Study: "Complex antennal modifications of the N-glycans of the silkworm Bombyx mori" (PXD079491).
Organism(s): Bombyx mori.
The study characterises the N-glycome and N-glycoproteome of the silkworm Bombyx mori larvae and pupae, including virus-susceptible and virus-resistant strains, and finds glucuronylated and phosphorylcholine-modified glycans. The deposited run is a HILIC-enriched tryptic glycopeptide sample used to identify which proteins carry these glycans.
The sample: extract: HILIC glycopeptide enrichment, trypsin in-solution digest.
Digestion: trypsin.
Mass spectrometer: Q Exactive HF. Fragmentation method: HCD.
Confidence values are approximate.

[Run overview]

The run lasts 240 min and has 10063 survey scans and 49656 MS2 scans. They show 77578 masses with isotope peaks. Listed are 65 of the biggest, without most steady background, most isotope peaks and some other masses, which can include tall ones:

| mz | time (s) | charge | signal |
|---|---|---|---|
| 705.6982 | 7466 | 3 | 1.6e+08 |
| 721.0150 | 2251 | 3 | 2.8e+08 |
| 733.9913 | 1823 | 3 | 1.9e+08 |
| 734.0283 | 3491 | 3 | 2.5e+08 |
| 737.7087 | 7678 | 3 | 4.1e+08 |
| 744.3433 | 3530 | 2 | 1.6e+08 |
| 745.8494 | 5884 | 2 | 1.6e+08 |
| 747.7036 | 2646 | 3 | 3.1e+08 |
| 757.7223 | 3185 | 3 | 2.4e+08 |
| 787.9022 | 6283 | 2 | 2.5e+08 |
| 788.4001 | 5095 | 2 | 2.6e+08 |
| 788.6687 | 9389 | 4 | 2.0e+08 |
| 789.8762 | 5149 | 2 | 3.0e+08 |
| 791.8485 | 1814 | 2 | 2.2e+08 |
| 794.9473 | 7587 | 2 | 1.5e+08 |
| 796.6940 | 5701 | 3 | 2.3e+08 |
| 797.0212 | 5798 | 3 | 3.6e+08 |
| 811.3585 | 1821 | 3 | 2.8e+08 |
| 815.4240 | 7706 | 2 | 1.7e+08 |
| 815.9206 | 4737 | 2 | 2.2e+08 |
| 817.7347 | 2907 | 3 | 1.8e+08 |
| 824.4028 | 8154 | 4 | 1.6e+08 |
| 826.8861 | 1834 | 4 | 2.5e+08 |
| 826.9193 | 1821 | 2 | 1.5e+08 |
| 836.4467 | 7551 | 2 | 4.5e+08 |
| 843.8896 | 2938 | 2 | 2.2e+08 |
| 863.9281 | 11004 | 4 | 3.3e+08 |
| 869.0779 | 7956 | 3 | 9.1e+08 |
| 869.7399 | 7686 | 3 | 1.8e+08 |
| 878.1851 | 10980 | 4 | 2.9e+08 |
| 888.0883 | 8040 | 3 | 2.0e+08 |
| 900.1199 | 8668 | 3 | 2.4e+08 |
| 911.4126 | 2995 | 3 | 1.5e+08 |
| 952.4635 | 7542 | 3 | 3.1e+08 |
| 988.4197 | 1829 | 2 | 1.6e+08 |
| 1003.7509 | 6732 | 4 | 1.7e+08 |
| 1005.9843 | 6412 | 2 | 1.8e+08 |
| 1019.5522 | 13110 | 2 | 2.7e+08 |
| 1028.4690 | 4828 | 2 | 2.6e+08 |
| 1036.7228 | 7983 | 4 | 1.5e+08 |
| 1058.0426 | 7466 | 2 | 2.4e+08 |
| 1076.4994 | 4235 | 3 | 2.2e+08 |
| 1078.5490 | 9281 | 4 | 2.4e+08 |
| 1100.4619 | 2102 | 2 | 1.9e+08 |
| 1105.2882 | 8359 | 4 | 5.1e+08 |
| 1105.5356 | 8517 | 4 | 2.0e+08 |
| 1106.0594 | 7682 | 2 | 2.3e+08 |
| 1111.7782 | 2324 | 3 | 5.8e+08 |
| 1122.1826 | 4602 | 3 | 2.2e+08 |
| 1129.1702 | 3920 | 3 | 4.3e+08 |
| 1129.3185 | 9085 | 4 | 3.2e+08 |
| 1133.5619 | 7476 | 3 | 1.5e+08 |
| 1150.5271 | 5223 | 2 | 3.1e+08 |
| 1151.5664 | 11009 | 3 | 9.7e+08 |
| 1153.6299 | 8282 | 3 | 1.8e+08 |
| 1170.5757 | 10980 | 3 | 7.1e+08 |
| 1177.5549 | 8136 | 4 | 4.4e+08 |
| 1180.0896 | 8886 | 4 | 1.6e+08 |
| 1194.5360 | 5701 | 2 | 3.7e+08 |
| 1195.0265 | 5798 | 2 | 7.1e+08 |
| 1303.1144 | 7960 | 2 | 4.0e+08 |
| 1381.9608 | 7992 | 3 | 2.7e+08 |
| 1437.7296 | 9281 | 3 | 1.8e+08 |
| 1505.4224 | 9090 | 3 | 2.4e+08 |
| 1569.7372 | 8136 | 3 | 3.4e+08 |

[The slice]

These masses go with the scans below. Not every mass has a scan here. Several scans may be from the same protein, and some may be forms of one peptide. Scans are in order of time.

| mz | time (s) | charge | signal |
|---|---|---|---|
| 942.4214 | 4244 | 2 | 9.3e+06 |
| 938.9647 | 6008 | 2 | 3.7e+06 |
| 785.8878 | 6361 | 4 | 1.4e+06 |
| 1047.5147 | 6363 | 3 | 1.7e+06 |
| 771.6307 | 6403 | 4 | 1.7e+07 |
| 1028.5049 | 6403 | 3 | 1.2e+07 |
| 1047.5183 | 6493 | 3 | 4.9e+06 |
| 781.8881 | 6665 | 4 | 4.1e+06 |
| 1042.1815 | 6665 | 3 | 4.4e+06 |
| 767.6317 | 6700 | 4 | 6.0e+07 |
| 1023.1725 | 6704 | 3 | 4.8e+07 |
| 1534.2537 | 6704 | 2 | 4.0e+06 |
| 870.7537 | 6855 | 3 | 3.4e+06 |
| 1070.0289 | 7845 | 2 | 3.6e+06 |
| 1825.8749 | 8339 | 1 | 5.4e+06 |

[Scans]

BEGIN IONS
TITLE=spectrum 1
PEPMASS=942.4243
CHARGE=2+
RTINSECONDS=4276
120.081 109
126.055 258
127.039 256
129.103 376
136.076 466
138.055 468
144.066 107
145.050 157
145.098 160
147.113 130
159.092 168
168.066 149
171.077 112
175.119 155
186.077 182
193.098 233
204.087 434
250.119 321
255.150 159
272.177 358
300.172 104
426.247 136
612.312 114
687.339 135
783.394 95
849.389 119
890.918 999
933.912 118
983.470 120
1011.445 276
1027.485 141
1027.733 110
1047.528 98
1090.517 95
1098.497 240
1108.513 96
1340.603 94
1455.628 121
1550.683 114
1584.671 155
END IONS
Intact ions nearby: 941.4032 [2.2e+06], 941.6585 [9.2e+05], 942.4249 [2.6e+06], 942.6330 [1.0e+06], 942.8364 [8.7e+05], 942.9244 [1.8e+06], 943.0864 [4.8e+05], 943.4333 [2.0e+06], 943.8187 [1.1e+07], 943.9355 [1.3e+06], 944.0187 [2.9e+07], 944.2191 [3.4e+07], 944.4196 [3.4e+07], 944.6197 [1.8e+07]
Ranking:
* WLEDNQDAESEEYKK (prob. 99%)
Source protein: Delta-aminolevulinic acid dehydratase (692373, A0A8R2G9E3)
Annotated peaks:
147.11: y1
783.39: y6
983.47: y8
1098.50: y9
1340.60: y11
1455.63: y12
1584.67: y13
849.39: y14(2+)
300.17: b2
129.10: y1-H2O
272.18: a2
933.91: p-NH3(2+)
136.08: Imm-Y
159.09: Imm-W

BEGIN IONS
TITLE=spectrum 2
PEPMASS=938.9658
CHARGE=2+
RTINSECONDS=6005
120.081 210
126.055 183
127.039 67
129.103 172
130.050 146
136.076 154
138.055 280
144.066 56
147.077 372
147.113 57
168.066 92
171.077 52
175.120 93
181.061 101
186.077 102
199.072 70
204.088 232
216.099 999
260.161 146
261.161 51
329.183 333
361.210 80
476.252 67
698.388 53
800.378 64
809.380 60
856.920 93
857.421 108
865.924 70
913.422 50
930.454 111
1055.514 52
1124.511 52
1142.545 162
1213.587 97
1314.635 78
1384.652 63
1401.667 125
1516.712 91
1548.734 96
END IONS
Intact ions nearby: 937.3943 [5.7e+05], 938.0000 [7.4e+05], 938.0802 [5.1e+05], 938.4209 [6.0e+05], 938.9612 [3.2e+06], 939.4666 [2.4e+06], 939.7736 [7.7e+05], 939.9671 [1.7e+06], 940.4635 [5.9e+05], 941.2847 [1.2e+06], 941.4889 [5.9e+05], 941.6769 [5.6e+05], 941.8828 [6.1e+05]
Ranking:
* SQIFSTASDNQHTVTIQ (prob. 99%)
Source protein: Delta-aminolevulinic acid dehydratase (692373, A0A8R2G9E3)
Annotated peaks:
147.08: y1
260.16: y2
361.21: y3
698.39: y6
1055.51: y9
1142.55: y10
1213.59: y11
1314.64: y12
1401.67: y13
1548.73: y14
216.10: b2
329.18: b3
476.25: b4
1516.71: b14
809.38: b15(2+)
865.92: b16(2+)
130.05: y1-NH3
199.07: b2-NH3
800.38: b15-H2O(2+)
856.92: b16-H2O(2+)
930.45: p-NH3(2+)
261.16: int(IF)
120.08: Imm-F
857.42: b16-H2O(2+) M+1

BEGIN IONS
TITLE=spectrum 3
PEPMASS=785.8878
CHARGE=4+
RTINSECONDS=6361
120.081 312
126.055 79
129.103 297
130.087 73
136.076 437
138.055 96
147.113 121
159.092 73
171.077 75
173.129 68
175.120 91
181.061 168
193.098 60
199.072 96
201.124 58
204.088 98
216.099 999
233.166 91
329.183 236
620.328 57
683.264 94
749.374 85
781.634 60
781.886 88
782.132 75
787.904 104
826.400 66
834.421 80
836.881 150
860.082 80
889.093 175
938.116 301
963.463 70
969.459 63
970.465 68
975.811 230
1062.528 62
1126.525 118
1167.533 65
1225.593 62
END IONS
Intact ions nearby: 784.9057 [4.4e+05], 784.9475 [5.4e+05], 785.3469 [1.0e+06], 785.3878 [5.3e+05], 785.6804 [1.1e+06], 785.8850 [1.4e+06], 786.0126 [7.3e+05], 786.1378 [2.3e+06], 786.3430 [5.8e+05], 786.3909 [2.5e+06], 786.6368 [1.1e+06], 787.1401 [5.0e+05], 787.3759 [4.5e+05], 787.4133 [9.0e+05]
Ranking:
* SQIFSTASDNQH(+57.02)TVTIQVYEGERPM(+15.99)TK (prob. 20%)
* SQIFSTASDNQH(+57.02)TVTIQVYEGERP(+15.99)MTK (prob. 10%)
Localization is not certain.
Source protein: Delta-aminolevulinic acid dehydratase (692373, A0A8R2G9E3), if the peptide is right
Annotated peaks (best match):
147.11: y1
834.42: y7
963.46: y8
1126.53: y9
1225.59: y10
826.40: y21(3+)
860.08: y22(3+)
889.09: y23(3+)
938.12: y24(3+)
975.81: y25(3+)
216.10: b2
329.18: b3
129.10: y1-H2O
130.09: y1-NH3
1062.53: y9-CH4SO
199.07: b2-NH3
781.63: p-NH3(4+)
173.13: int(TV-CO)
201.12: int(TV)
120.08: Imm-F
136.08: Imm-Y
781.89: p-NH3(4+) M+1
782.13: p-NH3(4+) M+2

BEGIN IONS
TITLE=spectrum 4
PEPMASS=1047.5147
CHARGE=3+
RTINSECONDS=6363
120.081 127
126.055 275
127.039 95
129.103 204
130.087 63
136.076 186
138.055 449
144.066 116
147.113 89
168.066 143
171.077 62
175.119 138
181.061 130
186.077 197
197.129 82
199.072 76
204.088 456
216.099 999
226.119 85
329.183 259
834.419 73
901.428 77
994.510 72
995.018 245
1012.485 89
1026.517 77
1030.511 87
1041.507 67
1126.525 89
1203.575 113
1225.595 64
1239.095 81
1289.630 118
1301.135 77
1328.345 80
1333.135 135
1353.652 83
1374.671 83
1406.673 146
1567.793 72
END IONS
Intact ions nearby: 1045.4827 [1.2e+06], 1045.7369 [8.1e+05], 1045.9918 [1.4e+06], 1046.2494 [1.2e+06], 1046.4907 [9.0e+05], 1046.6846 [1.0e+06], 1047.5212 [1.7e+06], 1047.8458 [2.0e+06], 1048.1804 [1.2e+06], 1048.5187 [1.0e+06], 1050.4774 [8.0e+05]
Ranking:
* SQIFSTASDNQH(+57.02)TVTIQVYEGERPM(+15.99)TK (prob. 25%)
* SQIFSTASDNQH(+57.02)TVTIQVYEGERP(+15.99)MTK (prob. 10%)
Localization is not certain.
Source protein: Delta-aminolevulinic acid dehydratase (692373, A0A8R2G9E3), if the peptide is right
Annotated peaks (best match):
147.11: y1
834.42: y7
1126.53: y9
1225.60: y10
1353.65: y11
1567.79: y13
1203.58: y20(2+)
1239.10: y21(2+)
1289.63: y22(2+)
1333.14: y23(2+)
1406.67: y24(2+)
216.10: b2
329.18: b3
129.10: y1-H2O
130.09: y1-NH3
1301.14: y23-CH4SO(2+)
1374.67: y24-CH4SO(2+)
199.07: b2-NH3
1041.51: p-H2O(3+)
120.08: Imm-F
136.08: Imm-Y

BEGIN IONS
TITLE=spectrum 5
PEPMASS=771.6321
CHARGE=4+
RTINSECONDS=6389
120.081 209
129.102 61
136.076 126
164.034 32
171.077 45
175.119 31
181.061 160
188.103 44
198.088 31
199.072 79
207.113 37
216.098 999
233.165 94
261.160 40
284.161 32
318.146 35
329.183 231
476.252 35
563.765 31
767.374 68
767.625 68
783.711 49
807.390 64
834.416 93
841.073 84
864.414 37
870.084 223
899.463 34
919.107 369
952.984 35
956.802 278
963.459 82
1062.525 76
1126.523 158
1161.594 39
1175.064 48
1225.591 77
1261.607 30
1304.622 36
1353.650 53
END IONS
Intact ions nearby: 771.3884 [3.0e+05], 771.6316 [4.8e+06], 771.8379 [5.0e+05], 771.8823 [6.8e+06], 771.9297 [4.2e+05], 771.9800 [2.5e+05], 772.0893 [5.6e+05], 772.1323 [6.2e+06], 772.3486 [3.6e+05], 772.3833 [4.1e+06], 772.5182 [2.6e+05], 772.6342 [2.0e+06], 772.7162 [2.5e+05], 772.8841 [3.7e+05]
Compared with scan 2, the neutral mass is about 1206.58 Da heavier. The peaks in common include scan 2's b2, b3 and b4. Shifted by that mass: scan 2's y1 to 1353.65 (y11 here).
Ranking:
* SQIFSTASDNQHTVTIQVYEGERPM(+15.99)TK (prob. 90%)
Source protein: Delta-aminolevulinic acid dehydratase (692373, A0A8R2G9E3)
Annotated peaks:
834.42: y7
963.46: y8
1126.52: y9
563.77: y9(2+)
1225.59: y10
1353.65: y11
952.98: y16(2+)
1175.06: y20(2+)
783.71: y20(3+)
807.39: y21(3+)
841.07: y22(3+)
1304.62: y23(2+)
870.08: y23(3+)
919.11: y24(3+)
956.80: y25(3+)
216.10: b2
329.18: b3
476.25: b4
129.10: y1-H2O
899.46: y8-CH4SO
1062.53: y9-CH4SO
1161.59: y10-CH4SO
198.09: b2-H2O
199.07: b2-NH3
188.10: a2
767.37: p-NH3(4+)
233.17: int(IF-CO)
261.16: int(IF)
120.08: Imm-F
136.08: Imm-Y
767.63: p-NH3(4+) M+1

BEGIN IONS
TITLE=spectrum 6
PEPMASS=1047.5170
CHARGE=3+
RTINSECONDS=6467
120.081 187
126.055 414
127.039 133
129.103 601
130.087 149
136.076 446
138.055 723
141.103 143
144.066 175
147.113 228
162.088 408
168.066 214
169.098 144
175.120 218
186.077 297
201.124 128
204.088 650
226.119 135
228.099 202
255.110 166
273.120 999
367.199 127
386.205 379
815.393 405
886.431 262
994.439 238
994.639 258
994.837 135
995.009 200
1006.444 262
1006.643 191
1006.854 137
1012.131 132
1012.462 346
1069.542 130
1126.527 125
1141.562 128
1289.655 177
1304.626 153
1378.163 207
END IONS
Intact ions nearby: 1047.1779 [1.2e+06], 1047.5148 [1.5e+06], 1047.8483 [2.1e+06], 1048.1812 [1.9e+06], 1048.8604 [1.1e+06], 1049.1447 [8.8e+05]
Ranking:
* (+57.02)-SQIFSTASDNQHTVTIQVYEGERPM(+15.99)TK (prob. 25%)
* (+57.02)-SQIFSTASDNQHTVTIQVYEGERP(+15.99)MTK (prob. 15%)
Localization is not certain.
Source protein: Delta-aminolevulinic acid dehydratase (692373, A0A8R2G9E3), if the peptide is right
Annotated peaks (best match):
147.11: y1
1126.53: y9
1304.63: y23(2+)
1378.16: y24(2+)
273.12: b2
386.21: b3
129.10: y1-H2O
130.09: y1-NH3
1289.66: y11-CH4SO
255.11: b2-H2O
120.08: Imm-F
136.08: Imm-Y

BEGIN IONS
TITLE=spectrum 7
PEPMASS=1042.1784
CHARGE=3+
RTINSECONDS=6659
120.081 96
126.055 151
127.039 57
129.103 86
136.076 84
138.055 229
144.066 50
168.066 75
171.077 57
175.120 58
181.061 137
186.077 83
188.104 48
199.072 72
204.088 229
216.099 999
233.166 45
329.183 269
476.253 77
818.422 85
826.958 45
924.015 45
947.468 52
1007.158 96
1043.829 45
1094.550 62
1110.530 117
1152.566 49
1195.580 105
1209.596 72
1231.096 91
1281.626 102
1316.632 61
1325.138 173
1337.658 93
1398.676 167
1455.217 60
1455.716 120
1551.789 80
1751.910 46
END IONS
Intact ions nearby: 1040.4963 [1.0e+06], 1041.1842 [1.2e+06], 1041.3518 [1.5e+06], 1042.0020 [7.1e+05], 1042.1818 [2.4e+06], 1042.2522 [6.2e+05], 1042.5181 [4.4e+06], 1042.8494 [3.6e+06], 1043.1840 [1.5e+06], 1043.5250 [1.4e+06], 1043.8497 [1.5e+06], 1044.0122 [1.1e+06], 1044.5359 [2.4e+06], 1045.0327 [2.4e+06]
Compared with scan 5, the neutral mass is about 41.01 Da heavier. Recurring here: scan 5's b2, b3 and b4. Shifted by that mass, divided by the ion's charge: that scan's y20(2+) to 1195.58.
Ranking:
* SQIFSTASDNQH(+57.02)TVTIQVYEGERPMTK (prob. 70%)
Source protein: Delta-aminolevulinic acid dehydratase (692373, A0A8R2G9E3), if the peptide is right
Annotated peaks:
818.42: y7
947.47: y8
1110.53: y9
1209.60: y10
1337.66: y11
1551.79: y13
1751.91: y15
1094.55: y18(2+)
1195.58: y20(2+)
1231.10: y21(2+)
1281.63: y22(2+)
1398.68: y24(2+)
1455.22: y25(2+)
216.10: b2
329.18: b3
476.25: b4
1325.14: b23(2+)
129.10: y1-H2O
199.07: b2-NH3
1316.63: b23-NH3(2+)
188.10: a2
120.08: Imm-F
136.08: Imm-Y
1455.72: y25(2+) M+1

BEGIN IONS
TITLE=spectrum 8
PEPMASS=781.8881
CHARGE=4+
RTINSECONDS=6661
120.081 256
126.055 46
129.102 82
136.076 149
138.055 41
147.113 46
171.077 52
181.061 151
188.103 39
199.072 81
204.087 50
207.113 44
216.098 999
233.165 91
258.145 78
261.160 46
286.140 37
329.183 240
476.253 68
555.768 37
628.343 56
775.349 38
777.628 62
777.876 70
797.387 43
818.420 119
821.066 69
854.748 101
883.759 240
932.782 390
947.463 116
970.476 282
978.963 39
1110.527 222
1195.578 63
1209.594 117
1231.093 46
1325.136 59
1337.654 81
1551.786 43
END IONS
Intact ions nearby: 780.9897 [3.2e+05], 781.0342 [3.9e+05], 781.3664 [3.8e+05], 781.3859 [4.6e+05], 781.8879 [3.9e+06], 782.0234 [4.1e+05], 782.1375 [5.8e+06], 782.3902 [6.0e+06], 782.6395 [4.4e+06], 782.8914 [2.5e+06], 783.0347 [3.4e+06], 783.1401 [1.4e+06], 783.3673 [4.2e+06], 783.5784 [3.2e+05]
Relative to scan 5, this peptide measures about 41.02 Da heavier. The peaks in common include that scan's b2, b3 and b4. Moved by the same mass, divided by the ion's charge: scan 5's y20(2+) to 1195.58, y20(3+) to 797.39, y21(3+) to 821.07, y22(3+) to 854.75, y24(3+) to 932.78.
Ranking:
* SQIFSTASDNQH(+57.02)TVTIQVYEGERPMTK (prob. 60%)
* SQIFSTASD(+57.02)NQHTVTIQVYEGERPMTK (prob. 10%)
Localization is not certain.
Source protein: Delta-aminolevulinic acid dehydratase (692373, A0A8R2G9E3), if the peptide is right
Annotated peaks (best match):
147.11: y1
818.42: y7
947.46: y8
1110.53: y9
555.77: y9(2+)
1209.59: y10
1337.65: y11
1551.79: y13
1195.58: y20(2+)
797.39: y20(3+)
1231.09: y21(2+)
821.07: y21(3+)
854.75: y22(3+)
932.78: y24(3+)
970.48: y25(3+)
216.10: b2
329.18: b3
476.25: b4
1325.14: b23(2+)
883.76: b23(3+)
129.10: y1-H2O
199.07: b2-NH3
188.10: a2
777.63: p-NH3(4+)
233.17: int(IF-CO)
261.16: int(IF)
120.08: Imm-F
136.08: Imm-Y
777.88: p-NH3(4+) M+1

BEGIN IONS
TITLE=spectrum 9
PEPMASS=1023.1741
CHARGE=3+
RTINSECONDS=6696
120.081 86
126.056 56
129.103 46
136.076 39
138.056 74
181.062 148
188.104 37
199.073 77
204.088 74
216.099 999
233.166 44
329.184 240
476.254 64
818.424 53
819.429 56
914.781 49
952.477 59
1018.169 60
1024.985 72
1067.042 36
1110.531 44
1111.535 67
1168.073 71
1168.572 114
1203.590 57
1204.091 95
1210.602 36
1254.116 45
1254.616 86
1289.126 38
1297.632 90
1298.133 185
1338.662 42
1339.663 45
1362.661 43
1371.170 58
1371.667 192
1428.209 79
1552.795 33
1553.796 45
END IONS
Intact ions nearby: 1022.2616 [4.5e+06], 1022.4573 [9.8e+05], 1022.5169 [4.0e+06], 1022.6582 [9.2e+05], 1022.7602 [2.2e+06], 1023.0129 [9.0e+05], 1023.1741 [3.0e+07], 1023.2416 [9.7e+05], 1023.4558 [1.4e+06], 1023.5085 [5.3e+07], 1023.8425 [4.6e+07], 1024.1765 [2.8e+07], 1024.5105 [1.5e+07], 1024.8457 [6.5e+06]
Relative to scan 5, this peptide measures about 16.00 Da lighter. The peaks in common include that scan's b2, b3 and b4. Shifted by that mass: scan 5's y7 to 818.42, y9 to 1110.53.
Ranking:
* SQIFSTASDNQHTVTIQVYEGERPMTK (prob. 60%)
Source protein: Delta-aminolevulinic acid dehydratase (692373, A0A8R2G9E3), if the peptide is right
Annotated peaks:
818.42: y7
1110.53: y9
216.10: b2
329.18: b3
476.25: b4
129.10: y1-H2O
199.07: b2-NH3
188.10: a2
120.08: Imm-F
136.08: Imm-Y
819.43: y7 M+1

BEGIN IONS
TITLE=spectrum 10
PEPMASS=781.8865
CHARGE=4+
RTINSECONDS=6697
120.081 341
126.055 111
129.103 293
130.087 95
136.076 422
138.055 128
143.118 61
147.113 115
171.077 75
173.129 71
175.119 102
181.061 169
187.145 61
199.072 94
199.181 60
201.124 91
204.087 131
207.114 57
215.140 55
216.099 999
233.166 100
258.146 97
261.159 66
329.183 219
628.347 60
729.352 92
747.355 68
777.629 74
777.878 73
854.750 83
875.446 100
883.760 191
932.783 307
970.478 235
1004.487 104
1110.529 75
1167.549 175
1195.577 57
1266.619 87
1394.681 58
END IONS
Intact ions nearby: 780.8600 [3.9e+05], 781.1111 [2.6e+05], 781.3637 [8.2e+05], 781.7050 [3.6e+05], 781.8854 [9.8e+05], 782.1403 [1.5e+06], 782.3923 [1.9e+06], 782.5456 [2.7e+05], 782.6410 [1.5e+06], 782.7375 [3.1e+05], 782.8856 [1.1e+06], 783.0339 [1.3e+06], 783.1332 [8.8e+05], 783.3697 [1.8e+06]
Ranking:
* SQIFSTASDNQHTVTIQVYEGE(+57.02)RPMTK (prob. 20%)
* SQIFSTASDNQHTVTIQVYEGERPM(+57.02)TK (prob. 15%)
Localization is not certain.
Source protein: Delta-aminolevulinic acid dehydratase (692373, A0A8R2G9E3), if the peptide is right
Annotated peaks (best match):
147.11: y1
875.45: y7
1004.49: y8
1167.55: y9
1266.62: y10
1394.68: y11
1195.58: y20(2+)
854.75: y22(3+)
932.78: y24(3+)
970.48: y25(3+)
216.10: b2
329.18: b3
883.76: b23(3+)
129.10: y1-H2O
130.09: y1-NH3
199.07: b2-NH3
777.63: p-NH3(4+)
173.13: int(TV-CO)
187.15: int(TI-CO)
201.12: int(TV)
215.14: int(TI)
233.17: int(IF-CO)
261.16: int(IF)
120.08: Imm-F
136.08: Imm-Y
777.88: p-NH3(4+) M+1

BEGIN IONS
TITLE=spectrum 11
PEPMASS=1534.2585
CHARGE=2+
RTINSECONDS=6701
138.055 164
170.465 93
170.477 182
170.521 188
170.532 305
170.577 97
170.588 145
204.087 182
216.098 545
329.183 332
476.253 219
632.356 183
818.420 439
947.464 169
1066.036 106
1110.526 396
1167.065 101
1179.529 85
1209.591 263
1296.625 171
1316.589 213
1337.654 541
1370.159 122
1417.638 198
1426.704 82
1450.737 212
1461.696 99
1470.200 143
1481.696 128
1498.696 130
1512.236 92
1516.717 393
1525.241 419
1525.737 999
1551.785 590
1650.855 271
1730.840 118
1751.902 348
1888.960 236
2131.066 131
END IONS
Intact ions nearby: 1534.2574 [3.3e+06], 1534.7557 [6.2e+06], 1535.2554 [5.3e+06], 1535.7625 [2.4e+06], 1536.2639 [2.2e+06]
Relative to scan 5, this peptide measures about 16.00 Da lighter. The peaks in common include scan 5's b2, b3 and b4. Moved by the same mass: scan 5's y7 to 818.42, y8 to 947.46, y9 to 1110.53, y10 to 1209.59, y11 to 1337.65.
Ranking:
* SQIFSTASDNQHTVTIQVYEGERPMTK (prob. 99%)
Source protein: Delta-aminolevulinic acid dehydratase (692373, A0A8R2G9E3)
Annotated peaks:
632.36: y5
818.42: y7
947.46: y8
1110.53: y9
1209.59: y10
1337.65: y11
1450.74: y12
1551.79: y13
1650.86: y14
1751.90: y15
1888.96: y16
2131.07: y18
1066.04: y18(2+)
1167.07: y20(2+)
1370.16: y24(2+)
1426.70: y25(2+)
216.10: b2
329.18: b3
476.25: b4
1179.53: b11
1316.59: b12
1417.64: b13
1516.72: b14
1730.84: b16
1296.63: b23(2+)
1498.70: b14-H2O
1525.24: p-H2O(2+)
1525.74: p-NH3(2+)

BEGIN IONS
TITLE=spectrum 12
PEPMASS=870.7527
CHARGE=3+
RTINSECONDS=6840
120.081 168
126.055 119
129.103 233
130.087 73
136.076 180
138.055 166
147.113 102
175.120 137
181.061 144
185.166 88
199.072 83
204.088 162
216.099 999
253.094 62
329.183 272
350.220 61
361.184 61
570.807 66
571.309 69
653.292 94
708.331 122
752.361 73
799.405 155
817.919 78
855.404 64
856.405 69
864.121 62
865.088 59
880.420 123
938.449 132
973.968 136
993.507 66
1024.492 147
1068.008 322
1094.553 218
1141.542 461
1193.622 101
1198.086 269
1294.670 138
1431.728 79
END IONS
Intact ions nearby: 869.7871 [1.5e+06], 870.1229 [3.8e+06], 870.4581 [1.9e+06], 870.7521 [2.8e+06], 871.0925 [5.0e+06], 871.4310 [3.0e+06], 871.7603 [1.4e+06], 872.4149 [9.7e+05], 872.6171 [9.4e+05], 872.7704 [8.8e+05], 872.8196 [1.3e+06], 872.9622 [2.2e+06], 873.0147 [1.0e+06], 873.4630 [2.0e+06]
Compared with scan 11, the neutral mass is about 457.27 Da lighter. Shared peaks include scan 11's b2 and b3. Moved by the same mass, divided by the ion's charge: that scan's y20(2+) to 938.45 (y16(2+) here), y24(2+) to 1141.54 (y20(2+) here), y25(2+) to 1198.09 (y21(2+) here).
Ranking:
* SQIFSTASDNQHTVTIQVYEGER (prob. 99%)
Source protein: Delta-aminolevulinic acid dehydratase (692373, A0A8R2G9E3)
Annotated peaks:
175.12: y1
361.18: y3
653.29: y5
752.36: y6
880.42: y7
993.51: y8
1094.55: y9
1193.62: y10
1294.67: y11
1431.73: y12
938.45: y16(2+)
973.97: y17(2+)
1024.49: y18(2+)
1068.01: y19(2+)
1141.54: y20(2+)
1198.09: y21(2+)
216.10: b2
329.18: b3
199.07: b2-NH3
865.09: p-NH3(3+)
120.08: Imm-F
136.08: Imm-Y

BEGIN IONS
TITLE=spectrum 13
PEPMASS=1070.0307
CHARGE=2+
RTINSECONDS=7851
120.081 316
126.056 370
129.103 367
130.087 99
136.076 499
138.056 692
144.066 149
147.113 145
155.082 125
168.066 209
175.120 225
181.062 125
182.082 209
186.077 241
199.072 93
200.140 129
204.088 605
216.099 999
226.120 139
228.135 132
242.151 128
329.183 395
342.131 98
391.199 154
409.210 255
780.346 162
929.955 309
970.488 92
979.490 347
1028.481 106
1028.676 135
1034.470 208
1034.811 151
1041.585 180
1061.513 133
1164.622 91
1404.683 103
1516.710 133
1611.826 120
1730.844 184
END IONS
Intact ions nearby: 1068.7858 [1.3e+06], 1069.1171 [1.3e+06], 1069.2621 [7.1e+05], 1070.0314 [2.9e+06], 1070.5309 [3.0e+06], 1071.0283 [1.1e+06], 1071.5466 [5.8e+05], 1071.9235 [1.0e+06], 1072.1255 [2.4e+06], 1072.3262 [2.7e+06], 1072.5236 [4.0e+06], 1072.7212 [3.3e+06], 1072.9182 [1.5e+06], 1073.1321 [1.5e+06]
Against scan 2, the neutral mass is about 262.13 Da heavier. Shared peaks include that scan's b2, b3 and b14. Shifted by that mass: scan 2's y1 to 409.21 (y3 here), y10 to 1404.68 (y12 here).
Ranking:
* SQIFSTASDNQHTVTIQVY (prob. 90%)
Source protein: Delta-aminolevulinic acid dehydratase (692373, A0A8R2G9E3)
Annotated peaks:
182.08: y1
409.21: y3
1404.68: y12
216.10: b2
329.18: b3
1516.71: b14
1730.84: b16
929.96: b17(2+)
979.49: b18(2+)
391.20: y3-H2O
199.07: b2-NH3
970.49: b18-H2O(2+)
1061.51: p-NH3(2+)
200.14: int(QV-CO)
228.14: int(QV)
242.15: int(QI)
120.08: Imm-F
136.08: Imm-Y

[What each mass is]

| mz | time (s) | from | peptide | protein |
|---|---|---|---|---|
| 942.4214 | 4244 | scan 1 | WLEDNQDAESEEYKK | Delta-aminolevulinic acid dehydratase (A0A8R2G9E3) |
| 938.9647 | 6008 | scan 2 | SQIFSTASDNQHTVTIQ | Delta-aminolevulinic acid dehydratase (A0A8R2G9E3) |
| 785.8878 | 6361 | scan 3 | SQIFSTASDNQH(+57.02)TVTIQVYEGERPM(+15.99)TK (only a guess) | Delta-aminolevulinic acid dehydratase (A0A8R2G9E3), if the peptide is right |
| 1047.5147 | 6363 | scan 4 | SQIFSTASDNQH(+57.02)TVTIQVYEGERPM(+15.99)TK (only a guess) | Delta-aminolevulinic acid dehydratase (A0A8R2G9E3), if the peptide is right |
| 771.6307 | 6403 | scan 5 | SQIFSTASDNQHTVTIQVYEGERPM(+15.99)TK | Delta-aminolevulinic acid dehydratase (A0A8R2G9E3) |
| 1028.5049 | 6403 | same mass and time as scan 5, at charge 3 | SQIFSTASDNQHTVTIQVYEGERPM(+15.99)TK | Delta-aminolevulinic acid dehydratase (A0A8R2G9E3) |
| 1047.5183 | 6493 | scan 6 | (+57.02)-SQIFSTASDNQHTVTIQVYEGERPM(+15.99)TK (only a guess) | Delta-aminolevulinic acid dehydratase (A0A8R2G9E3), if the peptide is right |
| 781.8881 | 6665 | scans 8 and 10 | SQIFSTASDNQH(+57.02)TVTIQVYEGERPMTK (uncertain) | Delta-aminolevulinic acid dehydratase (A0A8R2G9E3), if the peptide is right |
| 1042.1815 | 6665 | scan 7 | SQIFSTASDNQH(+57.02)TVTIQVYEGERPMTK (uncertain) | Delta-aminolevulinic acid dehydratase (A0A8R2G9E3), if the peptide is right |
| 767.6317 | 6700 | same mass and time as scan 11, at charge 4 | SQIFSTASDNQHTVTIQVYEGERPMTK | Delta-aminolevulinic acid dehydratase (A0A8R2G9E3) |
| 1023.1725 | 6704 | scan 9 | SQIFSTASDNQHTVTIQVYEGERPMTK (uncertain) | Delta-aminolevulinic acid dehydratase (A0A8R2G9E3), if the peptide is right |
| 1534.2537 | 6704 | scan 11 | SQIFSTASDNQHTVTIQVYEGERPMTK | Delta-aminolevulinic acid dehydratase (A0A8R2G9E3) |
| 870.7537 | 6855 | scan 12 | SQIFSTASDNQHTVTIQVYEGER | Delta-aminolevulinic acid dehydratase (A0A8R2G9E3) |
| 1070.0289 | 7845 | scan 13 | SQIFSTASDNQHTVTIQVY | Delta-aminolevulinic acid dehydratase (A0A8R2G9E3) |
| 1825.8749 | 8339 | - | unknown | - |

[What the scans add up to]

- Scans 1, 2, 5, 11, 12 and 13: 5 peptides of Delta-aminolevulinic acid dehydratase (692373, A0A8R2G9E3). These scans cover residues 752-778 and 908-922 of its 960 residues. Scans 3, 4, 6, 7, 8, 9 and 10 may belong here too.